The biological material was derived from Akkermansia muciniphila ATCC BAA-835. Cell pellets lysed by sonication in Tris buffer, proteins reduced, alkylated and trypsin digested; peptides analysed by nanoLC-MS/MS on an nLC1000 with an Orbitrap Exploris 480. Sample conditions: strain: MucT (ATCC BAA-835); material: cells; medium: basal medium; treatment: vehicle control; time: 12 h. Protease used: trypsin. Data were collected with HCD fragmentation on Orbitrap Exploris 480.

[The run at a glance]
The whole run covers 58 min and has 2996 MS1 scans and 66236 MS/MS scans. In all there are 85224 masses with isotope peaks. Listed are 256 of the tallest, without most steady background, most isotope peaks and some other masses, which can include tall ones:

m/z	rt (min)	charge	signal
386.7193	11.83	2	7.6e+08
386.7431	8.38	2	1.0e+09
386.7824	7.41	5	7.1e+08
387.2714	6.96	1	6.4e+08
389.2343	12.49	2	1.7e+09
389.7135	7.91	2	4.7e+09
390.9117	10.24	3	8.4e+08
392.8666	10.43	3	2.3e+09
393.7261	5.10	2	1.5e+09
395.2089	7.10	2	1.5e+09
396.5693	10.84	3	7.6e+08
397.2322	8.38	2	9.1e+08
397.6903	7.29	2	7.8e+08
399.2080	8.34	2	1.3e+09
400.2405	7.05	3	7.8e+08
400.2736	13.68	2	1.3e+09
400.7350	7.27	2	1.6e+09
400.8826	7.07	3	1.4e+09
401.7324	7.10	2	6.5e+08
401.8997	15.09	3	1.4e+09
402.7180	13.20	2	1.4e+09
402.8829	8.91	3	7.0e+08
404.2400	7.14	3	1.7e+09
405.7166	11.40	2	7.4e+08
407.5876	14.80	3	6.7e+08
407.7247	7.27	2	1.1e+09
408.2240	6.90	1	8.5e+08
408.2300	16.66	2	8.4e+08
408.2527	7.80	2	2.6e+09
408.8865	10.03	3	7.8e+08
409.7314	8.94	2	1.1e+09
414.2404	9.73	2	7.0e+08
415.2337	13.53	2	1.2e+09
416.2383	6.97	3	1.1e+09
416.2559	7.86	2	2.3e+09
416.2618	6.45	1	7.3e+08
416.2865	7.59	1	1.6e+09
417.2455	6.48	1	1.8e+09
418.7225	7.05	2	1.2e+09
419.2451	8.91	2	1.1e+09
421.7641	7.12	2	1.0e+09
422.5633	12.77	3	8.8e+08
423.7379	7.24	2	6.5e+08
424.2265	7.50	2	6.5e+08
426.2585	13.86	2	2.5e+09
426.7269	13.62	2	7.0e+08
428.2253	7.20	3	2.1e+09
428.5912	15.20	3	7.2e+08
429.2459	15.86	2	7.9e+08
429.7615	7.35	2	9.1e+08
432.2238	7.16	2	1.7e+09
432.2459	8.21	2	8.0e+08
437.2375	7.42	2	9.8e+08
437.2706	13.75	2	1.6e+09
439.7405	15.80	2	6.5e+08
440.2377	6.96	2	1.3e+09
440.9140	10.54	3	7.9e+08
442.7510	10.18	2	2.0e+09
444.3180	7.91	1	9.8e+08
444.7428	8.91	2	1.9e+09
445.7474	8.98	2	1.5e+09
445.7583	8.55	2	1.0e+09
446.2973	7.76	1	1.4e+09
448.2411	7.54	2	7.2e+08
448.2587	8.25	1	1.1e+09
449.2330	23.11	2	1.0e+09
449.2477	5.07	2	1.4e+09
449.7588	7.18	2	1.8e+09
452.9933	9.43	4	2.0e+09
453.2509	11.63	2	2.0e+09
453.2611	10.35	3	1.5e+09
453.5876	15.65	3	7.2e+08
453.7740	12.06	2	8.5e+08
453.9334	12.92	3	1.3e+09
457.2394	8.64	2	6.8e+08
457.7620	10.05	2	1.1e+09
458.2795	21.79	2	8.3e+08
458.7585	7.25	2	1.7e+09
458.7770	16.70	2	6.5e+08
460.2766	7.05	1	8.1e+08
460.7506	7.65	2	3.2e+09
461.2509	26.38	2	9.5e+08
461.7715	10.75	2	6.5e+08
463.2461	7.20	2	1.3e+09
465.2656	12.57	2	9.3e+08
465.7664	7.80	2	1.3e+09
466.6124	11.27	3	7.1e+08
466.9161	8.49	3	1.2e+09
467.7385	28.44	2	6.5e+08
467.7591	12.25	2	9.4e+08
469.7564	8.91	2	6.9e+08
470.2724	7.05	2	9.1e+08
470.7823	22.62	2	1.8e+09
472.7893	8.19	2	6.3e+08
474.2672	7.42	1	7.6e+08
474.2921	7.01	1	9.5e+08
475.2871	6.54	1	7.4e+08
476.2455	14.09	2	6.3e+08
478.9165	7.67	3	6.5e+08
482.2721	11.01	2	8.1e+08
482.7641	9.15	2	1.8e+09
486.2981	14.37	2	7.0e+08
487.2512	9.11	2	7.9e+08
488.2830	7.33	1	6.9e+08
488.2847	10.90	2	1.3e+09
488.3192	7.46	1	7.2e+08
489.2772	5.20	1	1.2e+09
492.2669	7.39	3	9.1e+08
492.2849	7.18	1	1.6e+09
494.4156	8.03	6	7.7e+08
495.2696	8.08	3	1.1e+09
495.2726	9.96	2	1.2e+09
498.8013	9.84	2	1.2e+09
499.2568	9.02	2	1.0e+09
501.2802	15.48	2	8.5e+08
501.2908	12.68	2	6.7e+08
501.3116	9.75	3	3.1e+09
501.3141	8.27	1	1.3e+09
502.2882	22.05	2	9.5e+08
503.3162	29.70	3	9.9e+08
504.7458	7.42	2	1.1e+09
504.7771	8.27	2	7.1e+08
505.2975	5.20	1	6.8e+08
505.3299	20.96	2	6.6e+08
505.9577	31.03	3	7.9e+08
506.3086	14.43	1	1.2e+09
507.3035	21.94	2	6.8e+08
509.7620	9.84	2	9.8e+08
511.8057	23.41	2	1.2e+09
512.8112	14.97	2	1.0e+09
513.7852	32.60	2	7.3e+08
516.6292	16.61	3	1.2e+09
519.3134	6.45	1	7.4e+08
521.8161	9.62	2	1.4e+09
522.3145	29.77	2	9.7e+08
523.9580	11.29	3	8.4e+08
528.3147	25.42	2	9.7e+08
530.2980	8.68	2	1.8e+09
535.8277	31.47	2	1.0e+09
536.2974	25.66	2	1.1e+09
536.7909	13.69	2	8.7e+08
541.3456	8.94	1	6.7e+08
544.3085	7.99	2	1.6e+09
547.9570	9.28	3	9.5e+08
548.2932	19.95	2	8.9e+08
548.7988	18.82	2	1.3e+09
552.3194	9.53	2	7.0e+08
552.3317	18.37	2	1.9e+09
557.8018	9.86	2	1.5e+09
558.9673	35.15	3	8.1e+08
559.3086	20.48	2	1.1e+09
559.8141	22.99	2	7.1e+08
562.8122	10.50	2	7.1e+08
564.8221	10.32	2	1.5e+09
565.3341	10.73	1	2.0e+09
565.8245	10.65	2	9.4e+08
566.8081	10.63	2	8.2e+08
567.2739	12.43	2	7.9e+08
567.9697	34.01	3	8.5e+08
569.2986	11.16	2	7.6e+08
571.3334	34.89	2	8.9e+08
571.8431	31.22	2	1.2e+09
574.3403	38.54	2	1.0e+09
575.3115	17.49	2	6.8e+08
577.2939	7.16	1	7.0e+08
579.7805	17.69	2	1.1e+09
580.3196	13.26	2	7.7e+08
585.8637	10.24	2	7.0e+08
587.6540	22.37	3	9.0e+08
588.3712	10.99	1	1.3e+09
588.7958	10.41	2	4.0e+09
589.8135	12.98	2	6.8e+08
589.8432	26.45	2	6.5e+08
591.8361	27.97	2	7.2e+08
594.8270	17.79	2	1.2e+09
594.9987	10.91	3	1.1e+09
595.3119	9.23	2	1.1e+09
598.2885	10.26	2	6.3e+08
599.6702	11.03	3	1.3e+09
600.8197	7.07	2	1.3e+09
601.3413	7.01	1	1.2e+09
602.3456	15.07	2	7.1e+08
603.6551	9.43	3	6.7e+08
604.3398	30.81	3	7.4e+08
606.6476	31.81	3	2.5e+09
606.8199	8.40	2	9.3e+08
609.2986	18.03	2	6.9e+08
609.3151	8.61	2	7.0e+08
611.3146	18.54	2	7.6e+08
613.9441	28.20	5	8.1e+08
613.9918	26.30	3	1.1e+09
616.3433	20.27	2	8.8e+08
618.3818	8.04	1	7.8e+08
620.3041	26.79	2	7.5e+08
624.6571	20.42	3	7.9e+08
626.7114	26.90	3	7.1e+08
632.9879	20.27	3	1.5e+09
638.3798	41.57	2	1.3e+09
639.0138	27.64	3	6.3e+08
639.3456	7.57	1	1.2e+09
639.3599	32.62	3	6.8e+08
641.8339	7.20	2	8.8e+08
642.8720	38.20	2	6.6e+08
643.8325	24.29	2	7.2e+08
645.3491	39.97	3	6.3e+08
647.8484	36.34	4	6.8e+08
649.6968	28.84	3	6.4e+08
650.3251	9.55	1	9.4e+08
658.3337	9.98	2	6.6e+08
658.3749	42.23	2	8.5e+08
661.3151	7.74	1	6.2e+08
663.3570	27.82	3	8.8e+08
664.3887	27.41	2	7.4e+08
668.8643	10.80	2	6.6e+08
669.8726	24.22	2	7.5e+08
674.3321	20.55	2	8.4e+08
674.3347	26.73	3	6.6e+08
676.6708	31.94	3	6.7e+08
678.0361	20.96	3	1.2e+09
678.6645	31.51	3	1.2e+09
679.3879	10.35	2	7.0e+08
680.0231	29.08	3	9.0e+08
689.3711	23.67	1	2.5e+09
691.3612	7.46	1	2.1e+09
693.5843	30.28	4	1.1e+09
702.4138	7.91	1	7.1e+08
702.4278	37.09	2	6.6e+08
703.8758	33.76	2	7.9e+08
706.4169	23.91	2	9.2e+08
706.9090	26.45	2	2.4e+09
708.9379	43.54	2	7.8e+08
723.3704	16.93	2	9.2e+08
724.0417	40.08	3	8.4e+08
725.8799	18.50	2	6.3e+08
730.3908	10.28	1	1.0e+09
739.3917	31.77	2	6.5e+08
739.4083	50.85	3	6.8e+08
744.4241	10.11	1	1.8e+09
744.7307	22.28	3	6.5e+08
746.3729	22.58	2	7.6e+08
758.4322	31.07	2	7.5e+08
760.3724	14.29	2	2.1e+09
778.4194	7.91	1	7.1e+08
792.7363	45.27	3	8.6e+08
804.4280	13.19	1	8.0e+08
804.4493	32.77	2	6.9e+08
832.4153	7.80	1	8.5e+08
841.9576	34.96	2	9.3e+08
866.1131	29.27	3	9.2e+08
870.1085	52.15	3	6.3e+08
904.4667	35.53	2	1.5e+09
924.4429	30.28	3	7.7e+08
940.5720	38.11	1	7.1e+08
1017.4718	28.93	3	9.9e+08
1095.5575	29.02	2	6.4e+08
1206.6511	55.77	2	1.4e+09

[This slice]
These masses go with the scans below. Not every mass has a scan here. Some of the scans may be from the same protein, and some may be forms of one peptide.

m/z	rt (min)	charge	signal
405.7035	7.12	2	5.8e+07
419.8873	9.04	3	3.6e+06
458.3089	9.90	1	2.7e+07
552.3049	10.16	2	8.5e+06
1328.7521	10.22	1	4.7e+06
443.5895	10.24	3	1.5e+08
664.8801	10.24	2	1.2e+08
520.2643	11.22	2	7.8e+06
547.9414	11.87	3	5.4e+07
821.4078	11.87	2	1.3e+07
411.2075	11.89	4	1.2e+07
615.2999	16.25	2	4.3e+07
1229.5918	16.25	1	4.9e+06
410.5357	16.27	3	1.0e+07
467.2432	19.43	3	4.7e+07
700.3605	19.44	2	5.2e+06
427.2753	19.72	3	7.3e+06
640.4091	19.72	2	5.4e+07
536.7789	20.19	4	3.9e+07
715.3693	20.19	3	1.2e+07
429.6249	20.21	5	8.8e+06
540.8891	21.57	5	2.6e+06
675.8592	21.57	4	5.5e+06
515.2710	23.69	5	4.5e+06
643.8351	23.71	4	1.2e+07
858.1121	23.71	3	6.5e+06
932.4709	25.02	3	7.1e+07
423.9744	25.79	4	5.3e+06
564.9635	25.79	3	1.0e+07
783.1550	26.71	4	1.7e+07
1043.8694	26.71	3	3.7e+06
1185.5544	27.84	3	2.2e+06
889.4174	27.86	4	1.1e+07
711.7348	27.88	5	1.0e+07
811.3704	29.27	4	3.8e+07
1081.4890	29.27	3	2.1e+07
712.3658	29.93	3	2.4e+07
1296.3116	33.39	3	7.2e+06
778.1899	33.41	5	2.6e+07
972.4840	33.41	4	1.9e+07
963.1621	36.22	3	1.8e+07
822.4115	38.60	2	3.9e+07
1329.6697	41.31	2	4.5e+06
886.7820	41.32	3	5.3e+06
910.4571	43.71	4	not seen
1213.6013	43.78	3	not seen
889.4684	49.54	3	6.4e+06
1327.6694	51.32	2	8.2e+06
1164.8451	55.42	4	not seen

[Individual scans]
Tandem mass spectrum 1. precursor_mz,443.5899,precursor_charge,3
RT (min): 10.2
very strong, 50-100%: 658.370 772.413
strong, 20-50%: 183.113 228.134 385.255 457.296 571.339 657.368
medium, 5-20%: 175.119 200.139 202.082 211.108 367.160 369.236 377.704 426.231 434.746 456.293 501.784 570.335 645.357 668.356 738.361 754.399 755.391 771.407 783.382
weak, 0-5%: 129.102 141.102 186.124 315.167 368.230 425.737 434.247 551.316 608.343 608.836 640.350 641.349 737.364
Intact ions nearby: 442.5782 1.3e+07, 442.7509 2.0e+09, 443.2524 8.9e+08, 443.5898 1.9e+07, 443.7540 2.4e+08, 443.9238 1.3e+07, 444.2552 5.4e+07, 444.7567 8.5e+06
Assignments: 645.357 -> y7, 501.784 -> y10++, 551.316 -> y11++, 608.343 -> y12++, 228.134 -> b2, 434.746 -> b8++, 129.102 -> y1-H2O, 211.108 -> b2-NH3, 425.737 -> b8-H2O++, 426.231 -> b8-NH3++, 200.139 -> a2
Candidate peptides: {"INVTQKPSGVSAK": "90%"}

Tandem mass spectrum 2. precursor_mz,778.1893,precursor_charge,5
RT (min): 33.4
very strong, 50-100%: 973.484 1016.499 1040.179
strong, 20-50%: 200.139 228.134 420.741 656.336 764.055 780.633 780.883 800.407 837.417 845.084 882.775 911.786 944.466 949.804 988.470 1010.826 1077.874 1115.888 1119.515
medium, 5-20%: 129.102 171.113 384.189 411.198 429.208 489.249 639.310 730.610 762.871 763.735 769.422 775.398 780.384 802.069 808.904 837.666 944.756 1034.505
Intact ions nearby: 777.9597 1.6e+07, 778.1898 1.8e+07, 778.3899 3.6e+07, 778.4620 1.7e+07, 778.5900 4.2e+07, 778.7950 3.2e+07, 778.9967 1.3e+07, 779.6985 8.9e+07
Assignments: 420.741 -> y7++, 763.735 -> y18+++, 802.069 -> y19+++, 845.084 -> y20+++, 882.775 -> y21+++, 911.786 -> y22+++, 949.804 -> y23+++, 973.484 -> y24+++, 1040.179 -> y26+++, 1077.874 -> y27+++, 1115.888 -> y28+++, 171.113 -> b2, 228.134 -> b3, 429.208 -> b5, 656.336 -> b7, 769.422 -> b8, 1016.499 -> b27+++, 411.198 -> b5-H2O, 639.310 -> b7-NH3, 200.139 -> a3
Candidate peptides: {"IGGNSINLAEANSLEDFKSRENVYFYDRAPNLNR": "90%"}

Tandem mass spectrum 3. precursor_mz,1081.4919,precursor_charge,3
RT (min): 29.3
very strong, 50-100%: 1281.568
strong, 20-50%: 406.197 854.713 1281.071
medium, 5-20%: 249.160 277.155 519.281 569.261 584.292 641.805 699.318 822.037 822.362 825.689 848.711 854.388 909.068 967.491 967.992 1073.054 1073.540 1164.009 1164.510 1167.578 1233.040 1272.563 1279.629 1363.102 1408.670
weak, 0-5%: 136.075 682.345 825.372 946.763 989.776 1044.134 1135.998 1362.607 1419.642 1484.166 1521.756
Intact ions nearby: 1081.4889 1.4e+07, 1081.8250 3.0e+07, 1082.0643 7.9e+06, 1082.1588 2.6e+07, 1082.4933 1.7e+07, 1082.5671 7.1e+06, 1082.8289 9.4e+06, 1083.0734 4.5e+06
Assignments: 1167.578 -> y10, 584.292 -> y10++, 641.805 -> y11++, 699.318 -> y12++, 1164.009 -> y21++, 1281.071 -> y23++, 1362.607 -> y24++, 277.155 -> b2, 406.197 -> b3, 519.281 -> b4, 682.345 -> b5, 249.160 -> a2, 569.261 -> internal YELY, 136.075 -> imm(Y), 1164.510 -> y21++ isotope, 1281.568 -> y23++ isotope, 1363.102 -> y24++ isotope
Candidate peptides: {"IYELYPHGSTSFATYDDDGVTEEYRTGR": "90%"}

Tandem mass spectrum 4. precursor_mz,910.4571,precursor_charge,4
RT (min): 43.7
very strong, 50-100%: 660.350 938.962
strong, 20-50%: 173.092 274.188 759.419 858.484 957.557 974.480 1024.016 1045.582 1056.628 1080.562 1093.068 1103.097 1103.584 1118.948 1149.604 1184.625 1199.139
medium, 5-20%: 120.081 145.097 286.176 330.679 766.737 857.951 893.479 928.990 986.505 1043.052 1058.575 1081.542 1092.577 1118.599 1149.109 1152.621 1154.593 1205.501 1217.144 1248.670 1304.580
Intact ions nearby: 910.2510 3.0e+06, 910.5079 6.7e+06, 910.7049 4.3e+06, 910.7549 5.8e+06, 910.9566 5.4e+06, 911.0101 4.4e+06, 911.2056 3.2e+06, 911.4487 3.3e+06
Assignments: 274.188 -> y2, 938.962 -> y16++, 974.480 -> y17++, 1024.016 -> y18++, 1080.562 -> y19++, 173.092 -> b2, 145.097 -> a2, 120.081 -> imm(F)
Candidate peptides: {"ATQYQFLYGPYFLVAPVYQETRADKEGNDVR": "60%", "YATMLDSFNVEPSVLDAAYAAQRGGADSITLHVR": "10%"}

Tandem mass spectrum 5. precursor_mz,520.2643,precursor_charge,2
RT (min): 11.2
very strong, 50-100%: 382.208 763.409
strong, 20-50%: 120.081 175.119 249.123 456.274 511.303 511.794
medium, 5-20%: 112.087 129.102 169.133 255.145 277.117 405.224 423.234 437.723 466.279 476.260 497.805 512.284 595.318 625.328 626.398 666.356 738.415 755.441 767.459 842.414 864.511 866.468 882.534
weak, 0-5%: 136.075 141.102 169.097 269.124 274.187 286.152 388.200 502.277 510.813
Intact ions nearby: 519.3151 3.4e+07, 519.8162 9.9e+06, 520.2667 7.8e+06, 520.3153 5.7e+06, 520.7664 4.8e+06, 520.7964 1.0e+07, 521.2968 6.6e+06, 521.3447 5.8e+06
Assignments: 175.119 -> y1, 466.279 -> y3, 595.318 -> y4, 666.356 -> y5, 763.409 -> y6, 382.208 -> y6++, 277.117 -> b2, 437.723 -> y7-H2O++, 249.123 -> a2, 141.102 -> internal PA-CO, 169.097 -> internal PA, 112.087 -> imm(R-NH3), 120.081 -> imm(F), 136.075 -> imm(Y)
Candidate peptides: {"FEPAEKYR": "99%"}

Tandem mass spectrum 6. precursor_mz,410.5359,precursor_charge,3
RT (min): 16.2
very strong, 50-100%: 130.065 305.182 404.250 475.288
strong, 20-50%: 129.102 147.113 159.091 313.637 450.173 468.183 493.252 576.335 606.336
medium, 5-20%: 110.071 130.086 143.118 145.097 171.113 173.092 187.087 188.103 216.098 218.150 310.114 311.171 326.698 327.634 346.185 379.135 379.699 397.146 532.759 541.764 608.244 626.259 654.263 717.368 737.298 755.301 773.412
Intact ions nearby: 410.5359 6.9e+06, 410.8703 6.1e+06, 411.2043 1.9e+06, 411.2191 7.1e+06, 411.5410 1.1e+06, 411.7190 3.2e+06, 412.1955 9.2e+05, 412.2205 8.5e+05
Assignments: 147.113 -> y1, 218.150 -> y2, 305.182 -> y3, 404.250 -> y4, 475.288 -> y5, 576.335 -> y6, 310.114 -> b3, 397.146 -> b4, 468.183 -> b5, 654.263 -> b6, 327.634 -> b6++, 129.102 -> y1-H2O, 130.086 -> y1-NH3, 379.135 -> b4-H2O, 450.173 -> b5-H2O, 737.298 -> b7-H2O, 143.118 -> internal AV-CO, 145.097 -> internal TA-CO, 171.113 -> internal AV, 173.092 -> internal TA, 110.071 -> imm(H), 159.091 -> imm(W)
Candidate peptides: {"DGHSAWTAVSAK": "99%"}

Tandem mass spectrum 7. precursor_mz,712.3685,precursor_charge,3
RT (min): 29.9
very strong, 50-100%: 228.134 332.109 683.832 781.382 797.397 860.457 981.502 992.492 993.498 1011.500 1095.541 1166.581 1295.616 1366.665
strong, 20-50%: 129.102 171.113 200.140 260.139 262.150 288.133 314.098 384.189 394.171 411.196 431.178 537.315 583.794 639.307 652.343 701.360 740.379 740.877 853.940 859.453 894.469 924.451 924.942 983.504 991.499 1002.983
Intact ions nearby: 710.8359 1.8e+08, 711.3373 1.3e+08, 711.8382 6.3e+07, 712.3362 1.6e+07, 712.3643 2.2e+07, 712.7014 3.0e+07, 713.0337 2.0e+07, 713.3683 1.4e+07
Assignments: 262.150 -> y2, 537.315 -> y4, 652.343 -> y5, 781.382 -> y6, 894.469 -> y7, 981.502 -> y8, 1095.541 -> y9, 1166.581 -> y10, 583.794 -> y10++, 1295.616 -> y11, 1366.665 -> y12, 683.832 -> y12++, 740.379 -> y13++, 797.397 -> y14++, 853.940 -> y15++, 1011.500 -> y19++, 171.113 -> b2, 228.134 -> b3, 1002.983 -> y19-NH3++, 411.196 -> b5-H2O, 639.307 -> b7-NH3, 200.140 -> a3, 740.877 -> y13++ isotope
Candidate peptides: {"IGGNSINLAEANSLEDFKSR": "90%"}

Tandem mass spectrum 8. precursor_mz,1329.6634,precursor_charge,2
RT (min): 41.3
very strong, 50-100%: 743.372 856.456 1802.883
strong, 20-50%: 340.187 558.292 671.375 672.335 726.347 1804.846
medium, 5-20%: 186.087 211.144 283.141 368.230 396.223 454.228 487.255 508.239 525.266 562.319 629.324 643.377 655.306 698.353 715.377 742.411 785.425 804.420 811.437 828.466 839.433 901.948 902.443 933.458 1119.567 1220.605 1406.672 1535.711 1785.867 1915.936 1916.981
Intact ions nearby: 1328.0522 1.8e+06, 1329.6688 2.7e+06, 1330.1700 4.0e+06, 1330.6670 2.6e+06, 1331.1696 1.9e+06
Assignments: 562.319 -> y6, 804.420 -> y8, 933.458 -> y9, 1119.567 -> y11, 1220.605 -> y12, 1406.672 -> y14, 1535.711 -> y15, 1802.883 -> y18, 901.948 -> y18++, 1915.936 -> y19, 186.087 -> b2, 283.141 -> b3, 396.223 -> b4, 525.266 -> b5, 672.335 -> b6, 743.372 -> b7, 856.456 -> b8, 1785.867 -> y18-NH3, 508.239 -> b5-NH3, 655.306 -> b6-NH3, 726.347 -> b7-NH3, 839.433 -> b8-NH3, 368.230 -> a4, 715.377 -> a7, 828.466 -> a8, 211.144 -> internal PL, 340.187 -> internal PLE, 454.228 -> internal NPLE, 487.255 -> internal PLEF, 558.292 -> internal PLEFA, 671.375 -> internal PLEFAI, 902.443 -> y18++ isotope
Candidate peptides: {"ANPLEFAIPGIEGETSVENQGSSLAK": "98%"}

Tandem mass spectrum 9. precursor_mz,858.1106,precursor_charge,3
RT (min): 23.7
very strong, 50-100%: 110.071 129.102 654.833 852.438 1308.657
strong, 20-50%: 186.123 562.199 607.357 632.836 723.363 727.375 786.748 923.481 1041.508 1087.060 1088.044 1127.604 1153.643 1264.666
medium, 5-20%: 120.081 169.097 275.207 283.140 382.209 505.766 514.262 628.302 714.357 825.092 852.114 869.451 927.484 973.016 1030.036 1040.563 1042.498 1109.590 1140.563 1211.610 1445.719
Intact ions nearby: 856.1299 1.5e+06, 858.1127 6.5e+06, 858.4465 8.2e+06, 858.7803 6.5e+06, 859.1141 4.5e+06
Assignments: 275.207 -> y2, 607.357 -> y5, 869.451 -> y7, 1041.508 -> y9, 1140.563 -> y10, 1211.610 -> y11, 1308.657 -> y12, 654.833 -> y12++, 1445.719 -> y13, 723.363 -> y13++, 923.481 -> y17++, 973.016 -> y18++, 1030.036 -> y19++, 1087.060 -> y20++, 786.748 -> y22+++, 825.092 -> y23+++, 514.262 -> b5, 628.302 -> b6, 727.375 -> b7, 927.484 -> b9, 1127.604 -> b11, 1264.666 -> b12, 632.836 -> b12++, 852.438 -> b17++, 129.102 -> y1-H2O, 714.357 -> y13-H2O++, 382.209 -> b4-H2O, 505.766 -> b10-H2O++, 1109.590 -> b11-H2O, 852.114 -> precursor-H2O+++, 169.097 -> internal PA, 186.123 -> internal GK, 110.071 -> imm(H), 120.081 -> imm(F)
Candidate peptides: {"VDGKNNVTVTVHPAVGDFDGFQKK": "99%"}

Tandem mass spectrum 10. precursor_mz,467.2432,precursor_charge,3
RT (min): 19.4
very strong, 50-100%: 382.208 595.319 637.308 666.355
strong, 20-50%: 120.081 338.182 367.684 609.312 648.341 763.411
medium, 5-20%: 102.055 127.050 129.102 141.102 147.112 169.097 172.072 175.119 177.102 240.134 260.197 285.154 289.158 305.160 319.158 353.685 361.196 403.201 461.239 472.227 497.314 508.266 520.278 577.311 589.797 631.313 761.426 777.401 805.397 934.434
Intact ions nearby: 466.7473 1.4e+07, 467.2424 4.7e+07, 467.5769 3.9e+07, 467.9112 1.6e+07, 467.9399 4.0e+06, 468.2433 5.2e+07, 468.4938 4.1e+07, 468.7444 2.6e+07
Compared with scan 5, this peptide measures about 360.19 Da heavier. Shared peaks include scan 5's y1, y4, y5, y6 and y6++. Moved by the same mass: scan 5's b2 to 637.308 (b5 here).
Assignments: 175.119 -> y1, 338.182 -> y2, 595.319 -> y4, 666.355 -> y5, 763.411 -> y6, 382.208 -> y6++, 361.196 -> b3, 508.266 -> b4, 637.308 -> b5, 319.158 -> b5++, 367.684 -> b6++, 805.397 -> b7, 403.201 -> b7++, 934.434 -> b8, 577.311 -> y4-H2O, 289.158 -> y4-H2O++, 648.341 -> y5-H2O, 589.797 -> y9-NH3++, 177.102 -> a2, 609.312 -> a5, 777.401 -> a7, 461.239 -> precursor-H2O+++, 141.102 -> internal PA-CO, 169.097 -> internal PA, 102.055 -> imm(E), 120.081 -> imm(F)
Candidate peptides: {"GFRFEPAEKYR": "99%"}

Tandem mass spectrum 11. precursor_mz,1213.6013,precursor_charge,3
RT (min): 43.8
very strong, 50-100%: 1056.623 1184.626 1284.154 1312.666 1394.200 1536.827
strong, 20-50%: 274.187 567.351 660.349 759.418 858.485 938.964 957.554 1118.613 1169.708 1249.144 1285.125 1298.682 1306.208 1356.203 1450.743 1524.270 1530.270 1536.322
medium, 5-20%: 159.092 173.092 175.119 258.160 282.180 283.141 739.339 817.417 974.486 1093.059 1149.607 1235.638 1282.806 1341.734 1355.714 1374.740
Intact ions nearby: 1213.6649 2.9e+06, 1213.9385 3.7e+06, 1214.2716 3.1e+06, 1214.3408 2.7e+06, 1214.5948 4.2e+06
Assignments: 175.119 -> y1, 274.187 -> y2, 817.417 -> y7, 938.964 -> y16++, 974.486 -> y17++, 1235.638 -> y21++, 1284.154 -> y22++, 1312.666 -> y23++, 1394.200 -> y24++, 1450.743 -> y25++, 1524.270 -> y26++, 173.092 -> b2, 739.339 -> b6, 283.141 -> b3-H2O
Candidate peptides: {"ATQYQFLYGPYFLVAPVYQETRADKEGNDVR": "90%"}

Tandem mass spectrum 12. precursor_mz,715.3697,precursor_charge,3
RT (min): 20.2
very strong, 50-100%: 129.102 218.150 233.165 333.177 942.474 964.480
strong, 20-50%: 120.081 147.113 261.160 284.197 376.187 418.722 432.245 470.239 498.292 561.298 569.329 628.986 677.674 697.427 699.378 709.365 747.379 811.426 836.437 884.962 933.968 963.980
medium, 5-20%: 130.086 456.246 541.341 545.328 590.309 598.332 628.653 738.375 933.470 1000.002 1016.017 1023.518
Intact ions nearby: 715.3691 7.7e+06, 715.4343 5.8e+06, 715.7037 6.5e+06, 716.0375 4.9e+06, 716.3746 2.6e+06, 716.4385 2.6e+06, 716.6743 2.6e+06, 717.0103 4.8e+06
Assignments: 147.113 -> y1, 218.150 -> y2, 333.177 -> y3, 470.239 -> y4, 598.332 -> y5, 699.378 -> y6, 836.437 -> y7, 418.722 -> y7++, 561.298 -> y9++, 747.379 -> y12++, 811.426 -> y13++, 884.962 -> y14++, 590.309 -> y14+++, 942.474 -> y15++, 628.653 -> y15+++, 1016.017 -> y16++, 677.674 -> y16+++, 261.160 -> b2, 376.187 -> b3, 1023.518 -> b8, 963.980 -> b15++, 129.102 -> y1-H2O, 130.086 -> y1-NH3, 738.375 -> y12-H2O++, 933.470 -> y15-H2O++, 933.968 -> y15-NH3++, 233.165 -> a2, 709.365 -> precursor-H2O+++, 120.081 -> imm(F), 628.986 -> y15+++ isotope, 964.480 -> b15++ isotope
Candidate peptides: {"LFDFKEKDVWHTKHDAK": "99%"}

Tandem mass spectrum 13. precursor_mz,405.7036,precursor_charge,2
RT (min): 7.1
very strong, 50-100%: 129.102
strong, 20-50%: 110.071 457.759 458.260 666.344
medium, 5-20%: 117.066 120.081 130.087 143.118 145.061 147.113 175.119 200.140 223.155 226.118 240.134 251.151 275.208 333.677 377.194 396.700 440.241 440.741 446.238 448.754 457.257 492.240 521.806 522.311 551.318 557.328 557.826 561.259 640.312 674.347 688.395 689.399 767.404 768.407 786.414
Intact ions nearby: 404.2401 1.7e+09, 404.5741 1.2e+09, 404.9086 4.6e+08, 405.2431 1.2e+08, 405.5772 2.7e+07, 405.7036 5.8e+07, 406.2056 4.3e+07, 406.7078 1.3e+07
Assignments: 147.113 -> y1, 275.208 -> y2, 551.318 -> y4, 666.344 -> y5, 333.677 -> y5++, 377.194 -> y6++, 145.061 -> b2, 129.102 -> y1-H2O, 130.087 -> y1-NH3, 117.066 -> a2, 396.700 -> precursor-H2O++, 120.081 -> imm(F)
Candidate peptides: {"GSDFEKK": "98%"}

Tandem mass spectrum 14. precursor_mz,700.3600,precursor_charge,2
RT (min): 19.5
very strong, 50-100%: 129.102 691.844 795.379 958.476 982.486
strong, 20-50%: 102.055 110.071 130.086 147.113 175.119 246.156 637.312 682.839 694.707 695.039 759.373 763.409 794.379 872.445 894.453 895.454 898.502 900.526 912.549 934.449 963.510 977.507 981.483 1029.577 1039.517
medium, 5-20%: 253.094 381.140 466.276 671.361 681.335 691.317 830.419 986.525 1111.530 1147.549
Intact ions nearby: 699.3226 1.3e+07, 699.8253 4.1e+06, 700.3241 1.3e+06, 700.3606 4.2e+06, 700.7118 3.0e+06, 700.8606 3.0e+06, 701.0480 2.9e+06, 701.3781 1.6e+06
The same neutral mass as scan 10, in a different charge state and at about the same time. Recurring here: scan 10's b5, b8, y1 and y6.
Assignments: 175.119 -> y1, 466.276 -> y3, 763.409 -> y6, 1039.517 -> y8, 637.312 -> b5, 934.449 -> b8, 691.844 -> precursor-NH3++, 102.055 -> imm(E)
Candidate peptides: {"GFRFEPAEKYR": "90%"}

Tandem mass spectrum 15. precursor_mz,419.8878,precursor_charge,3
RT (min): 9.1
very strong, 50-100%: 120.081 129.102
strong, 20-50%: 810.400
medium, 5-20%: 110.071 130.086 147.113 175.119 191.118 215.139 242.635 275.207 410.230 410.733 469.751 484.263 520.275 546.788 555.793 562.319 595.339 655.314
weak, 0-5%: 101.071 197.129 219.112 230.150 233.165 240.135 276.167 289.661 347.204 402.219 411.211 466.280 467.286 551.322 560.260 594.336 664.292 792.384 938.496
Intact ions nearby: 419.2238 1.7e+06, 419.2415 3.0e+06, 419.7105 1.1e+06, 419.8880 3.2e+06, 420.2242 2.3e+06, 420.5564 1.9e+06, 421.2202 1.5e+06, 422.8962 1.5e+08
Relative to scan 13, the neutral mass is about 447.25 Da heavier. Shared peaks include that scan's y1, y2 and y4.
Assignments: 147.113 -> y1, 275.207 -> y2, 551.322 -> y4, 810.400 -> y7, 938.496 -> y8, 469.751 -> y8++, 520.275 -> y9++, 555.793 -> y10++, 219.112 -> b2, 129.102 -> y1-H2O, 130.086 -> y1-NH3, 792.384 -> y7-H2O, 546.788 -> y10-H2O++, 191.118 -> a2, 230.150 -> internal TK, 120.081 -> imm(F)
Candidate peptides: {"FATKGSDFEKK": "99%"}

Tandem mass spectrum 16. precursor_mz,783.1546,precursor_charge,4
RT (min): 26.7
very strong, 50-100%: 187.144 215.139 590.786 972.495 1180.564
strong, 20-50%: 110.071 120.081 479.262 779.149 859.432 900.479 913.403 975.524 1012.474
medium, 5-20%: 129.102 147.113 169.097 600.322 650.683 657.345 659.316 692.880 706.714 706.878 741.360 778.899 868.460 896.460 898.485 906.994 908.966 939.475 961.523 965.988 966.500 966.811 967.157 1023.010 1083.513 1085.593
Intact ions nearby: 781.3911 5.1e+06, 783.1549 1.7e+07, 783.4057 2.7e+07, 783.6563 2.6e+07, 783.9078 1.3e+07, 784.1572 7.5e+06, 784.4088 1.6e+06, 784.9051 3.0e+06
Assignments: 147.113 -> y1, 479.262 -> y4, 741.360 -> y6, 913.403 -> y8, 1012.474 -> y9, 1083.513 -> y10, 1180.564 -> y11, 590.786 -> y11++, 659.316 -> y12++, 859.432 -> y16++, 908.966 -> y17++, 965.988 -> y18++, 1023.010 -> y19++, 896.460 -> y25+++, 939.475 -> y26+++, 972.495 -> y27+++, 215.139 -> b2, 900.479 -> b8, 1085.593 -> b10, 600.322 -> b11++, 657.345 -> b12++, 706.878 -> b13++, 906.994 -> b17++, 975.524 -> b18++, 650.683 -> b18+++, 706.714 -> b20+++, 129.102 -> y1-H2O, 898.485 -> b17-NH3++, 187.144 -> a2, 778.899 -> precursor-NH3++++, 169.097 -> internal PA, 110.071 -> imm(H), 120.081 -> imm(F), 779.149 -> precursor-NH3++++ isotope
Candidate peptides: {"TLVESRVDGKNNVTVTVHPAVGDFDGFQK": "99%"}

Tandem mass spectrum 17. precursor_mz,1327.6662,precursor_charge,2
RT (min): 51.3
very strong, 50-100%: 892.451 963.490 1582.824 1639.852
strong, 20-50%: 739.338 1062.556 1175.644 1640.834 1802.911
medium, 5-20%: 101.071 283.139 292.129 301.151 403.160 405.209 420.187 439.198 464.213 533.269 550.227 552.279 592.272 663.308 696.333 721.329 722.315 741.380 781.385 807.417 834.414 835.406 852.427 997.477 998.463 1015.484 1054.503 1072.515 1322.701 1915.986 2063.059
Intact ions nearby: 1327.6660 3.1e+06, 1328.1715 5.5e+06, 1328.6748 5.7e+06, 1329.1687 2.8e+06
Assignments: 405.209 -> y3, 533.269 -> y4, 696.333 -> y5, 892.451 -> y7, 963.490 -> y8, 1062.556 -> y9, 1175.644 -> y10, 1322.701 -> y11, 1582.824 -> y13, 1639.852 -> y14, 1802.911 -> y15, 1915.986 -> y16, 2063.059 -> y17, 301.151 -> b3, 464.213 -> b4, 592.272 -> b5, 739.338 -> b6, 852.427 -> b7, 1015.484 -> b8, 1072.515 -> b9, 283.139 -> b3-H2O, 721.329 -> b6-H2O, 722.315 -> b6-NH3, 834.414 -> b7-H2O, 835.406 -> b7-NH3, 997.477 -> b8-H2O, 998.463 -> b8-NH3, 1054.503 -> b9-H2O, 292.129 -> internal QY, 420.187 -> internal QYQ, 439.198 -> internal YQF, 552.279 -> internal YQFL, 101.071 -> imm(Q)
Candidate peptides: {"ATQYQFLYGPYFLVAPVYQETR": "99%"}

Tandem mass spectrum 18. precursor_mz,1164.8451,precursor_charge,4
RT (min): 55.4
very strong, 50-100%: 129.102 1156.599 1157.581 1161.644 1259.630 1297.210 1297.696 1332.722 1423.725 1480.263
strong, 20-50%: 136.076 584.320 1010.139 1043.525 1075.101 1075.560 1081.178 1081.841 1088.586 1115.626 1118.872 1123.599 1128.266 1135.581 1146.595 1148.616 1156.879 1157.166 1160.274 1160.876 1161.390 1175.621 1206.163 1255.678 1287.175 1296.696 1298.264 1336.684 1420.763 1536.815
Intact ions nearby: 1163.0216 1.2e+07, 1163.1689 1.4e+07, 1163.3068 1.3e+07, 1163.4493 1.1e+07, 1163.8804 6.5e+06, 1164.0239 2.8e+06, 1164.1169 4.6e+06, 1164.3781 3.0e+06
Assignments: 1332.722 -> y23++, 584.320 -> b5, 129.102 -> y1-H2O, 136.076 -> imm(Y)
Candidate peptides: {"HGIYLPEGQWIDYFTGDLYEGGKIYNDVDAPLWKLPVFVK": "45%"}

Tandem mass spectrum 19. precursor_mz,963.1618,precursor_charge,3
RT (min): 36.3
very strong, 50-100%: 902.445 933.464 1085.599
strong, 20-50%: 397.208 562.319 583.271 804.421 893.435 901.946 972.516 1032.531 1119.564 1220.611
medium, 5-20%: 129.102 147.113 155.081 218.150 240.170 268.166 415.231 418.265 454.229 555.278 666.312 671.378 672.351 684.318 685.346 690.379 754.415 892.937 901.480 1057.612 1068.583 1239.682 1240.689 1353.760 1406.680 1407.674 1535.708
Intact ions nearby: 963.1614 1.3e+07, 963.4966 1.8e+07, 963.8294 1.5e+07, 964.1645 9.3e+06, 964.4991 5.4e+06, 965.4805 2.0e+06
Compared with scan 8, the neutral mass is about 229.15 Da heavier. Shared peaks include scan 8's y6, y8, y9, y11, y12, y14, y15 and y18++. Moved by the same mass: scan 8's b2 to 415.231 (b4 here), b5 to 754.415 (b7 here), b6 to 901.480 (b8 here), b7 to 972.516 (b9 here), b8 to 1085.599 (b10 here).
Assignments: 147.113 -> y1, 218.150 -> y2, 418.265 -> y4, 562.319 -> y6, 690.379 -> y7, 804.421 -> y8, 933.464 -> y9, 1032.531 -> y10, 1119.564 -> y11, 1220.611 -> y12, 1406.680 -> y14, 1535.708 -> y15, 901.946 -> y18++, 415.231 -> b4, 754.415 -> b7, 901.480 -> b8, 972.516 -> b9, 1085.599 -> b10, 1239.682 -> b12, 129.102 -> y1-H2O, 892.937 -> y18-H2O++, 893.435 -> y18-NH3++, 1068.583 -> b10-NH3, 155.081 -> internal PG, 268.166 -> internal IPG, 397.208 -> internal PGIE, 454.229 -> internal NPLE, 583.271 -> internal PGIEGE, 671.378 -> internal PLEFAI, 902.445 -> y18++ isotope, 1240.689 -> b12 isotope, 1407.674 -> y14 isotope
Candidate peptides: {"TKANPLEFAIPGIEGETSVENQGSSLAK": "99%"}

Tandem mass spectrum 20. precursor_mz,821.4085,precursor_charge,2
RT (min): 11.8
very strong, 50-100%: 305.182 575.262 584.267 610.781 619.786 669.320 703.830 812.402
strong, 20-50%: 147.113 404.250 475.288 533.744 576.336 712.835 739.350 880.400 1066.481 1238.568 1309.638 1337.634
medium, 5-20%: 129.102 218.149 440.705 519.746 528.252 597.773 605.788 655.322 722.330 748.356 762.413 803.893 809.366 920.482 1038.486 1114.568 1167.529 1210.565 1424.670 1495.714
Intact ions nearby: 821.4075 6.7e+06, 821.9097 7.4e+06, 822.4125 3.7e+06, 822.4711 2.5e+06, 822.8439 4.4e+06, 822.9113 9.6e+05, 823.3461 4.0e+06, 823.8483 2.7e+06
Against scan 6, this peptide measures about 412.22 Da heavier. Recurring here: scan 6's y1, y2, y3, y4, y5 and y6. Shifted by that mass, divided by the ion's charge: scan 6's b3 to 722.330 (b7 here), b4 to 809.366 (b8 here), b5 to 880.400 (b9 here), b6 to 1066.481 (b10 here), b6++ to 533.744 (b10++ here).
Assignments: 147.113 -> y1, 218.149 -> y2, 305.182 -> y3, 404.250 -> y4, 475.288 -> y5, 576.336 -> y6, 762.413 -> y7, 920.482 -> y9, 1114.568 -> y11, 528.252 -> b5, 722.330 -> b7, 809.366 -> b8, 880.400 -> b9, 440.705 -> b9++, 1066.481 -> b10, 533.744 -> b10++, 1167.529 -> b11, 584.267 -> b11++, 1238.568 -> b12, 619.786 -> b12++, 1337.634 -> b13, 669.320 -> b13++, 1424.670 -> b14, 712.835 -> b14++, 1495.714 -> b15, 748.356 -> b15++, 129.102 -> y1-H2O, 575.262 -> b11-H2O++, 610.781 -> b12-H2O++, 703.830 -> b14-H2O++, 739.350 -> b15-H2O++, 1038.486 -> a10, 1210.565 -> a12, 1309.638 -> a13, 812.402 -> precursor-H2O++
Candidate peptides: {"AANRDGHSAWTAVSAK": "99%"}

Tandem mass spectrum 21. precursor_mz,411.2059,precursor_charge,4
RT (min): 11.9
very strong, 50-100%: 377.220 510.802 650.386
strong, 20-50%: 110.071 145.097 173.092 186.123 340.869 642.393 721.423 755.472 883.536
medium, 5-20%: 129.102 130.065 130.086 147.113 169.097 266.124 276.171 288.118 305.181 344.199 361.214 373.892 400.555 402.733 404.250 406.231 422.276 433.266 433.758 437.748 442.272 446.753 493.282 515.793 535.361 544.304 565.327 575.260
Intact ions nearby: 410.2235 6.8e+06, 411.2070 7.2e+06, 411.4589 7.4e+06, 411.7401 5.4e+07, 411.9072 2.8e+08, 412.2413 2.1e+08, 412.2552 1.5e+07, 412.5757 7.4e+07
Same neutral mass as scan 20, at another charge and at about the same time. Shared peaks include that scan's y1, y3 and y4.
Assignments: 147.113 -> y1, 305.181 -> y3, 404.250 -> y4, 129.102 -> y1-H2O, 130.086 -> y1-NH3, 575.260 -> b11-H2O++, 110.071 -> imm(H)
Candidate peptides: {"AANRDGHSAWTAVSAK": "60%"}

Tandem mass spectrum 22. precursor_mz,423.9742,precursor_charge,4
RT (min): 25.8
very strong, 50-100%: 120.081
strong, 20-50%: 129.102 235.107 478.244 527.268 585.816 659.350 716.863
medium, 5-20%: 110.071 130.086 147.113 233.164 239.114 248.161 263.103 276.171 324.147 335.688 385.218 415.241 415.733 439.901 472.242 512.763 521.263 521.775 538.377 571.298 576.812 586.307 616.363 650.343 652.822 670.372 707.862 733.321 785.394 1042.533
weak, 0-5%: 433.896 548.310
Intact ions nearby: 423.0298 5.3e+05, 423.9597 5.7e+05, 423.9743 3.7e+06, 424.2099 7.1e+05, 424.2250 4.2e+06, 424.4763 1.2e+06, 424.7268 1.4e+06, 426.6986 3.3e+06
Against scan 12, this peptide measures about 451.22 Da lighter. Shared peaks include that scan's y1. Shifted by that mass, divided by the ion's charge: that scan's y6 to 248.161 (y2 here), y7 to 385.218 (y3 here), y9++ to 335.688 (y5++ here), y12++ to 521.775 (y8++ here), y13++ to 585.816 (y9++ here).
Assignments: 147.113 -> y1, 248.161 -> y2, 385.218 -> y3, 571.298 -> y4, 670.372 -> y5, 335.688 -> y5++, 785.394 -> y6, 1042.533 -> y8, 521.775 -> y8++, 585.816 -> y9++, 659.350 -> y10++, 439.901 -> y10+++, 716.863 -> y11++, 478.244 -> y11+++, 527.268 -> y12+++, 129.102 -> y1-H2O, 130.086 -> y1-NH3, 512.763 -> y8-H2O++, 576.812 -> y9-H2O++, 650.343 -> y10-H2O++, 707.862 -> y11-H2O++, 233.164 -> a2, 235.107 -> internal FD-CO, 239.114 -> internal HT, 263.103 -> internal FD, 276.171 -> internal FK, 324.147 -> internal WH, 472.242 -> internal EKDV, 110.071 -> imm(H), 120.081 -> imm(F)
Candidate peptides: {"LFDFKEKDVWHTK": "99%"}

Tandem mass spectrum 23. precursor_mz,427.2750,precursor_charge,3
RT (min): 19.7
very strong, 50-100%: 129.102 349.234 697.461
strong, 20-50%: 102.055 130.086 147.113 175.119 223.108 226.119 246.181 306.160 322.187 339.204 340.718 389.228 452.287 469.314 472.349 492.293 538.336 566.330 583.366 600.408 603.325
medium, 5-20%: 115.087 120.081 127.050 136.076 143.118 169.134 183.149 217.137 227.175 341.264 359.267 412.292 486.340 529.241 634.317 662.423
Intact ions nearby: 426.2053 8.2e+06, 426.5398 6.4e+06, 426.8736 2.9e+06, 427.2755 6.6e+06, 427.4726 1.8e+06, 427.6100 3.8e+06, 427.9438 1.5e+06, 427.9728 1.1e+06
Assignments: 147.113 -> y1, 246.181 -> y2, 359.267 -> y3, 472.349 -> y4, 600.408 -> y5, 697.461 -> y6, 349.234 -> y6++, 412.292 -> b4, 469.314 -> b5, 129.102 -> y1-H2O, 130.086 -> y1-NH3, 340.718 -> y6-NH3++, 452.287 -> b5-NH3, 566.330 -> b6-NH3, 226.119 -> internal PQ, 227.175 -> internal LL, 339.204 -> internal PQL
Candidate peptides: {"KVIAGNPQLLVK": "99%"}

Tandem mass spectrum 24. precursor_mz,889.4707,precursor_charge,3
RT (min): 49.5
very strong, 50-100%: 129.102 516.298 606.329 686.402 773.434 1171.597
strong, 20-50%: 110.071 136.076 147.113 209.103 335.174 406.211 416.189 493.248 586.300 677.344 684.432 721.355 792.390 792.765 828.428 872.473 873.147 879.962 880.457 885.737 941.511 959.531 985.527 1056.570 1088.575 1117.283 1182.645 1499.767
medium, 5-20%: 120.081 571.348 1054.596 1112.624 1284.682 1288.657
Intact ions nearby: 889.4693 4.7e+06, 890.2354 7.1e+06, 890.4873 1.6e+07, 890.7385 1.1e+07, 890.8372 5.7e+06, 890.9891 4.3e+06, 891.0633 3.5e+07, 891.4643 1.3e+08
Assignments: 516.298 -> y4, 686.402 -> y6, 773.434 -> y7, 959.531 -> y9, 1088.575 -> y10, 1288.657 -> y12, 571.348 -> b5, 684.432 -> b6, 941.511 -> y9-H2O, 136.076 -> imm(Y)
Candidate peptides: {"LKSELLPYAYSIAEESVSGLPMIR": "90%"}

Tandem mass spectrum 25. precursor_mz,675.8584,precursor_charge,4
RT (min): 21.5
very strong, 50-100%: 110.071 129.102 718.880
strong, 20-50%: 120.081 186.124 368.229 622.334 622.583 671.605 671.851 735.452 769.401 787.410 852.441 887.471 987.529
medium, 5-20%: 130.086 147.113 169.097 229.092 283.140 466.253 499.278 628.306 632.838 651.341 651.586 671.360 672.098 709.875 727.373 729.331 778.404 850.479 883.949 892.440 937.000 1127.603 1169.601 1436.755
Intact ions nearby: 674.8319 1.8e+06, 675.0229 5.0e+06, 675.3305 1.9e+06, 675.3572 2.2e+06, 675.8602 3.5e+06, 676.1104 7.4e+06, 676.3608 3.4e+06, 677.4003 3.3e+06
Against scan 9, this peptide measures about 128.09 Da heavier. Recurring here: that scan's b6, b7, b11, b12++ and b17++. Moved by the same mass, divided by the ion's charge: scan 9's y5 to 735.452 (y6 here), y9 to 1169.601 (y10 here), y12 to 1436.755 (y13 here), y12++ to 718.880 (y13++ here), y13++ to 787.410 (y14++ here).
Assignments: 147.113 -> y1, 735.452 -> y6, 368.229 -> y6++, 850.479 -> y7, 499.278 -> y8++, 1169.601 -> y10, 1436.755 -> y13, 718.880 -> y13++, 787.410 -> y14++, 887.471 -> y16++, 937.000 -> y17++, 987.529 -> y18++, 622.334 -> y23++++, 628.306 -> b6, 727.373 -> b7, 1127.603 -> b11, 632.838 -> b12++, 852.441 -> b17++, 129.102 -> y1-H2O, 130.086 -> y1-NH3, 709.875 -> y13-H2O++, 778.404 -> y14-H2O++, 671.360 -> precursor-H2O++++, 671.605 -> precursor-NH3++++, 169.097 -> internal PA, 186.124 -> internal GK, 229.092 -> internal NN, 110.071 -> imm(H), 120.081 -> imm(F), 622.583 -> y23++++ isotope, 671.851 -> precursor-NH3++++ isotope, 672.098 -> precursor-NH3++++ 2nd isotope
Candidate peptides: {"VDGKNNVTVTVHPAVGDFDGFQKKK": "90%"}

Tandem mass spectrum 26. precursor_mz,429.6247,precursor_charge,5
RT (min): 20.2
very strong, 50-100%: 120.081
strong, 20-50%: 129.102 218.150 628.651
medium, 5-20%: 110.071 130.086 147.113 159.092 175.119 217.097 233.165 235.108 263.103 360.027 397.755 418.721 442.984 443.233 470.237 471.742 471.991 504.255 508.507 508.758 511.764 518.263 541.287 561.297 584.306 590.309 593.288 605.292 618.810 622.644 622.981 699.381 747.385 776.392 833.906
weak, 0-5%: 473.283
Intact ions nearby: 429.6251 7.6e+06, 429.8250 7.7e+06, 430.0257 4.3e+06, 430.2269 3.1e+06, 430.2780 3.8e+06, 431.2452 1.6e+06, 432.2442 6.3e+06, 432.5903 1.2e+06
The same neutral mass as scan 12, at another charge and at about the same time. The peaks in common include scan 12's y2, y4, y6, y7++, y9++, y12++, y14+++ and y15+++.
Assignments: 147.113 -> y1, 218.150 -> y2, 470.237 -> y4, 699.381 -> y6, 418.721 -> y7++, 511.764 -> y8++, 561.297 -> y9++, 618.810 -> y10++, 747.385 -> y12++, 541.287 -> y13+++, 590.309 -> y14+++, 628.651 -> y15+++, 129.102 -> y1-H2O, 130.086 -> y1-NH3, 233.165 -> a2, 235.108 -> internal FD-CO, 263.103 -> internal FD, 110.071 -> imm(H), 120.081 -> imm(F), 159.092 -> imm(W)
Candidate peptides: {"LFDFKEKDVWHTKHDAK": "99%"}

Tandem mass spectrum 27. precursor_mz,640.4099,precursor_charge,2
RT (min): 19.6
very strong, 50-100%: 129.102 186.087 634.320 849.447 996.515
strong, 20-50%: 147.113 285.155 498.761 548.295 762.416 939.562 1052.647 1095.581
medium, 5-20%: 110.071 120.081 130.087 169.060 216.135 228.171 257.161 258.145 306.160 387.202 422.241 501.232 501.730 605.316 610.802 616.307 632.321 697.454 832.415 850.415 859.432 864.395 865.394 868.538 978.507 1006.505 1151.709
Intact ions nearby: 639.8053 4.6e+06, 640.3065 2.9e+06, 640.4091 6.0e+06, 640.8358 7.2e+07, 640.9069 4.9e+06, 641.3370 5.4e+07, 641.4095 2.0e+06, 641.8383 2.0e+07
Assignments: 147.113 -> y1, 697.454 -> y6, 939.562 -> y9, 1052.647 -> y10, 1151.709 -> y11, 228.171 -> b2, 129.102 -> y1-H2O, 130.087 -> y1-NH3
Candidate peptides: {"KVIAGNPQLLVK": "90%"}
Looks chimeric with: ANVFSKPDFQK, 2+, precursor 640.84. Ions: 186.087 -> b2, 285.155 -> b3, 422.241 -> y3, 634.320 -> y5, 762.416 -> y6, 849.447 -> y7, 859.432 -> b8, 996.515 -> y8, 1006.505 -> b9, 1095.581 -> y9

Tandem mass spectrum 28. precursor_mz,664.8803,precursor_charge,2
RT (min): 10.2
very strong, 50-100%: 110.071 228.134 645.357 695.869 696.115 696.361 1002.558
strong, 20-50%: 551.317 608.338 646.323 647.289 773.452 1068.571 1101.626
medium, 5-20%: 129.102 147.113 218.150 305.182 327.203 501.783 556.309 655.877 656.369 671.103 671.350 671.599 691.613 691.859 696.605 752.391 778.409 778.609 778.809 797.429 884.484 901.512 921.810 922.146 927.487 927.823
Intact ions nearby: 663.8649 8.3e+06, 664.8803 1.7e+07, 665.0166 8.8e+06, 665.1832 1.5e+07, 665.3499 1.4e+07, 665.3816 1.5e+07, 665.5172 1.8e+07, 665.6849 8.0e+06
Same neutral mass as scan 1, in a different charge state and at about the same time. The peaks in common include scan 1's b2, y7, y10++, y11++ and y12++.
Assignments: 147.113 -> y1, 218.150 -> y2, 305.182 -> y3, 645.357 -> y7, 773.452 -> y8, 901.512 -> y9, 1002.558 -> y10, 501.783 -> y10++, 1101.626 -> y11, 551.317 -> y11++, 608.338 -> y12++, 228.134 -> b2, 327.203 -> b3, 556.309 -> b5, 129.102 -> y1-H2O, 884.484 -> y9-NH3, 655.877 -> precursor-H2O++, 656.369 -> precursor-NH3++
Candidate peptides: {"INVTQKPSGVSAK": "99%"}

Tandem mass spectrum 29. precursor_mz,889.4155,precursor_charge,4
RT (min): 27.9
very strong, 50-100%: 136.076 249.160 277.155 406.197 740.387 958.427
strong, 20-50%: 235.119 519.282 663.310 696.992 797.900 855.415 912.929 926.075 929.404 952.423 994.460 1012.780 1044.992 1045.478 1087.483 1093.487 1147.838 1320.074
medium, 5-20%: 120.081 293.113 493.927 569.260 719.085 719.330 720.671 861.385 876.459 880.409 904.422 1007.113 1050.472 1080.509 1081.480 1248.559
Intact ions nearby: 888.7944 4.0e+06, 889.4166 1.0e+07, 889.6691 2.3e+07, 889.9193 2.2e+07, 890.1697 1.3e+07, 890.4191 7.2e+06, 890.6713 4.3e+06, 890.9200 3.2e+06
Against scan 3, the neutral mass is about 312.18 Da heavier. Shared peaks include that scan's b2, b3 and b4. Shifted by that mass, divided by the ion's charge: scan 3's y10++ to 740.387 (y13++ here), y11++ to 797.900 (y14++ here), y12++ to 855.415 (y15++ here).
Assignments: 740.387 -> y13++, 493.927 -> y13+++, 797.900 -> y14++, 855.415 -> y15++, 912.929 -> y16++, 994.460 -> y17++, 663.310 -> y17+++, 1044.992 -> y18++, 696.992 -> y18+++, 1080.509 -> y19++, 720.671 -> y19+++, 861.385 -> y23+++, 880.409 -> y24+++, 926.075 -> y25+++, 958.427 -> y26+++, 1012.780 -> y27+++, 1050.472 -> y28+++, 1093.487 -> y29+++, 277.155 -> b2, 406.197 -> b3, 519.282 -> b4, 904.422 -> y16-NH3++, 249.160 -> a2, 235.119 -> internal PH, 293.113 -> internal YE, 569.260 -> internal YELY, 120.081 -> imm(F), 136.076 -> imm(Y)
Candidate peptides: {"IYELYPHGSTSFATYDDDGVTEEYRTGRGVR": "99%"}

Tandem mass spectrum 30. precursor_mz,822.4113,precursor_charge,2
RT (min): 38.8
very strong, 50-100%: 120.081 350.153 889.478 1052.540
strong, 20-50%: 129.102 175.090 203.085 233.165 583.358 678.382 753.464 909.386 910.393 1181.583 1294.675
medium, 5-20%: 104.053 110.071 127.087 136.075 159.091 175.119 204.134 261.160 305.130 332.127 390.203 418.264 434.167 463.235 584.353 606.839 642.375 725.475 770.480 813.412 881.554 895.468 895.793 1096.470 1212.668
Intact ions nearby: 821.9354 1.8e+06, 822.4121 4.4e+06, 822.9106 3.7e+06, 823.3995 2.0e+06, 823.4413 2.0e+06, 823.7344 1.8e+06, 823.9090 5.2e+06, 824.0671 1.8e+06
Assignments: 204.134 -> y2, 418.264 -> y4, 678.382 -> y6, 889.478 -> y8, 1052.540 -> y9, 1181.583 -> y10, 1294.675 -> y11, 203.085 -> b2, 350.153 -> b3, 463.235 -> b4, 129.102 -> y1-H2O, 175.090 -> a2, 813.412 -> precursor-H2O++, 233.165 -> internal FL-CO, 261.160 -> internal FL, 390.203 -> internal FLE, 104.053 -> imm(M), 120.081 -> imm(F), 136.075 -> imm(Y)
Candidate peptides: {"AMFLEYPNPYTLGK": "99%"}

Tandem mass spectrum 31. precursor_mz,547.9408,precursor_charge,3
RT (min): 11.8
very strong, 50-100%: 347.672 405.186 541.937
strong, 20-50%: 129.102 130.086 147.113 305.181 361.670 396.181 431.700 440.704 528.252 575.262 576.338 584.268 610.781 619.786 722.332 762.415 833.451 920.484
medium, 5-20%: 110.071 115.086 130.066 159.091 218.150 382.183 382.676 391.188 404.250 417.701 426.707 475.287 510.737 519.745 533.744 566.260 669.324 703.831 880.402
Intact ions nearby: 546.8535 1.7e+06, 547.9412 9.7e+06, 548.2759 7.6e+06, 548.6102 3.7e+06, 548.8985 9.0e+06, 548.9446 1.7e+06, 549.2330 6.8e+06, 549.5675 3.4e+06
The same neutral mass as scan 20, in a different charge state and at about the same time. The peaks in common include that scan's y1, y2, y3, y4, y5, y6, y7 and y9.
Assignments: 147.113 -> y1, 218.150 -> y2, 305.181 -> y3, 404.250 -> y4, 475.287 -> y5, 576.338 -> y6, 762.415 -> y7, 833.451 -> y8, 920.484 -> y9, 528.252 -> b5, 722.332 -> b7, 361.670 -> b7++, 405.186 -> b8++, 880.402 -> b9, 440.704 -> b9++, 533.744 -> b10++, 584.268 -> b11++, 619.786 -> b12++, 669.324 -> b13++, 129.102 -> y1-H2O, 130.086 -> y1-NH3, 396.181 -> b8-H2O++, 431.700 -> b9-H2O++, 575.262 -> b11-H2O++, 610.781 -> b12-H2O++, 703.831 -> b14-H2O++, 115.086 -> a2, 541.937 -> precursor-H2O+++, 110.071 -> imm(H), 159.091 -> imm(W)
Candidate peptides: {"AANRDGHSAWTAVSAK": "99%"}

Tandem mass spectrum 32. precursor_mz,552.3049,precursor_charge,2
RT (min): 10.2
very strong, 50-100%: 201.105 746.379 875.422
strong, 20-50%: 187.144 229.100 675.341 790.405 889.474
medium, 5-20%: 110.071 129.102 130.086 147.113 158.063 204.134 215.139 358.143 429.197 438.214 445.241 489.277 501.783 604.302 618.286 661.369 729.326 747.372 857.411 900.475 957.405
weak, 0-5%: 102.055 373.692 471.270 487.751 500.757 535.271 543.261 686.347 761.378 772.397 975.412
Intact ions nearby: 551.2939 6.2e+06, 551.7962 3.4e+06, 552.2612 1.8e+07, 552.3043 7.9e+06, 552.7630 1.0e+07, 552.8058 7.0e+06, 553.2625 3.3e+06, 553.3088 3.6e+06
Relative to scan 16, the neutral mass is about 2025.99 Da lighter. Recurring here: scan 16's b2, b8 and y1.
Assignments: 147.113 -> y1, 204.134 -> y2, 661.369 -> y6, 790.405 -> y7, 889.474 -> y8, 445.241 -> y8++, 501.783 -> y9++, 215.139 -> b2, 900.475 -> b8, 129.102 -> y1-H2O, 130.086 -> y1-NH3, 772.397 -> y7-H2O, 187.144 -> a2, 102.055 -> imm(E)
Candidate peptides: {"TLVESRVDGK": "99%"}

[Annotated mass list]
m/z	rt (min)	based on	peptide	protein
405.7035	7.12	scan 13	GSDFEKK	Glycoside hydrolase family 31 (B2UQU9)
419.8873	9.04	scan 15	FATKGSDFEKK	Glycoside hydrolase family 31 (B2UQU9)
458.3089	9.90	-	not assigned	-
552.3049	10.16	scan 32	TLVESRVDGK	Glycoside hydrolase family 31 (B2UQU9)
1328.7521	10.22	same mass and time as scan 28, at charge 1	INVTQKPSGVSAK	Glycoside hydrolase family 31 (B2UQU9)
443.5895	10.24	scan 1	INVTQKPSGVSAK	Glycoside hydrolase family 31 (B2UQU9)
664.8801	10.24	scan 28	INVTQKPSGVSAK	Glycoside hydrolase family 31 (B2UQU9)
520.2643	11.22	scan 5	FEPAEKYR	Glycoside hydrolase family 31 (B2UQU9)
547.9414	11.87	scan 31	AANRDGHSAWTAVSAK	Glycoside hydrolase family 31 (B2UQU9)
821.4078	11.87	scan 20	AANRDGHSAWTAVSAK	Glycoside hydrolase family 31 (B2UQU9)
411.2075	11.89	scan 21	AANRDGHSAWTAVSAK (uncertain)	Glycoside hydrolase family 31 (B2UQU9), if the peptide is right
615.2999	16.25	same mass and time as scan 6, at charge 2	DGHSAWTAVSAK	Glycoside hydrolase family 31 (B2UQU9)
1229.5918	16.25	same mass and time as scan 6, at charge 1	DGHSAWTAVSAK	Glycoside hydrolase family 31 (B2UQU9)
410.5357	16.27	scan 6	DGHSAWTAVSAK	Glycoside hydrolase family 31 (B2UQU9)
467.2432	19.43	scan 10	GFRFEPAEKYR	Glycoside hydrolase family 31 (B2UQU9)
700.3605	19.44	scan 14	GFRFEPAEKYR	Glycoside hydrolase family 31 (B2UQU9)
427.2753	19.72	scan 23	KVIAGNPQLLVK	Glycoside hydrolase family 31 (B2UQU9)
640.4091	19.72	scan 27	KVIAGNPQLLVK	Glycoside hydrolase family 31 (B2UQU9)
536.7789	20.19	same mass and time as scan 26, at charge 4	LFDFKEKDVWHTKHDAK	Glycoside hydrolase family 31 (B2UQU9)
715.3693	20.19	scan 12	LFDFKEKDVWHTKHDAK	Glycoside hydrolase family 31 (B2UQU9)
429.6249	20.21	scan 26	LFDFKEKDVWHTKHDAK	Glycoside hydrolase family 31 (B2UQU9)
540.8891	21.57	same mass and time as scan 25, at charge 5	VDGKNNVTVTVHPAVGDFDGFQKKK	Glycoside hydrolase family 31 (B2UQU9)
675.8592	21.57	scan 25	VDGKNNVTVTVHPAVGDFDGFQKKK	Glycoside hydrolase family 31 (B2UQU9)
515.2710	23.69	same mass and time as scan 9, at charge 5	VDGKNNVTVTVHPAVGDFDGFQKK	Glycoside hydrolase family 31 (B2UQU9)
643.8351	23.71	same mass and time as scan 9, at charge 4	VDGKNNVTVTVHPAVGDFDGFQKK	Glycoside hydrolase family 31 (B2UQU9)
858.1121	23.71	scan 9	VDGKNNVTVTVHPAVGDFDGFQKK	Glycoside hydrolase family 31 (B2UQU9)
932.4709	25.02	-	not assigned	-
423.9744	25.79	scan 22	LFDFKEKDVWHTK	Glycoside hydrolase family 31 (B2UQU9)
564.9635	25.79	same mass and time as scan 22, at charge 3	LFDFKEKDVWHTK	Glycoside hydrolase family 31 (B2UQU9)
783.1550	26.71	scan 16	TLVESRVDGKNNVTVTVHPAVGDFDGFQK	Glycoside hydrolase family 31 (B2UQU9)
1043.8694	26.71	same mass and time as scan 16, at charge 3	TLVESRVDGKNNVTVTVHPAVGDFDGFQK	Glycoside hydrolase family 31 (B2UQU9)
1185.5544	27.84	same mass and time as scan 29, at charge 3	IYELYPHGSTSFATYDDDGVTEEYRTGRGVR	Glycoside hydrolase family 31 (B2UQU9)
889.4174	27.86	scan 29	IYELYPHGSTSFATYDDDGVTEEYRTGRGVR	Glycoside hydrolase family 31 (B2UQU9)
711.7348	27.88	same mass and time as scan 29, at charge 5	IYELYPHGSTSFATYDDDGVTEEYRTGRGVR	Glycoside hydrolase family 31 (B2UQU9)
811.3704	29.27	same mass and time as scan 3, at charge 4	IYELYPHGSTSFATYDDDGVTEEYRTGR	Glycoside hydrolase family 31 (B2UQU9)
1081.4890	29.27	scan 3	IYELYPHGSTSFATYDDDGVTEEYRTGR	Glycoside hydrolase family 31 (B2UQU9)
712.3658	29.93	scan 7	IGGNSINLAEANSLEDFKSR	Glycoside hydrolase family 31 (B2UQU9)
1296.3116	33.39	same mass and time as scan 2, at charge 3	IGGNSINLAEANSLEDFKSRENVYFYDRAPNLNR	Glycoside hydrolase family 31 (B2UQU9)
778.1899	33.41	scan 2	IGGNSINLAEANSLEDFKSRENVYFYDRAPNLNR	Glycoside hydrolase family 31 (B2UQU9)
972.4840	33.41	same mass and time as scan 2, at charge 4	IGGNSINLAEANSLEDFKSRENVYFYDRAPNLNR	Glycoside hydrolase family 31 (B2UQU9)
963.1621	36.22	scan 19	TKANPLEFAIPGIEGETSVENQGSSLAK	Glycoside hydrolase family 31 (B2UQU9)
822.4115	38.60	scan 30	AMFLEYPNPYTLGK	Glycoside hydrolase family 31 (B2UQU9)
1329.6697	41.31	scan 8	ANPLEFAIPGIEGETSVENQGSSLAK	Glycoside hydrolase family 31 (B2UQU9)
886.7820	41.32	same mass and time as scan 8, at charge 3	ANPLEFAIPGIEGETSVENQGSSLAK	Glycoside hydrolase family 31 (B2UQU9)
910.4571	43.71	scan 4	ATQYQFLYGPYFLVAPVYQETRADKEGNDVR (uncertain)	Glycoside hydrolase family 31 (B2UQU9), if the peptide is right
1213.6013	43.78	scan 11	ATQYQFLYGPYFLVAPVYQETRADKEGNDVR	Glycoside hydrolase family 31 (B2UQU9)
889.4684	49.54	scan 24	LKSELLPYAYSIAEESVSGLPMIR	Glycoside hydrolase family 31 (B2UQU9)
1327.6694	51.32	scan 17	ATQYQFLYGPYFLVAPVYQETR	Glycoside hydrolase family 31 (B2UQU9)
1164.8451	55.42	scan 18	HGIYLPEGQWIDYFTGDLYEGGKIYNDVDAPLWKLPVFVK (only a guess)	Glycoside hydrolase family 31 (B2UQU9), if the peptide is right

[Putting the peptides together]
- Scans 1, 2, 3, 5, 6, 7, 8, 9, 10, 11, 12, 13, 14, 15, 16, 17, 19, 20, 22, 23, 24, 25, 26, 27, 28, 29, 30, 31 and 32: 24 peptides of Glycoside hydrolase family 31 (Amuc_1008, B2UQU9). These scans cover residues 561-629, 692-753, 759-827, 844-854 and 925-985 of its 1311 residues. Scans 4, 18 and 21 may belong here too.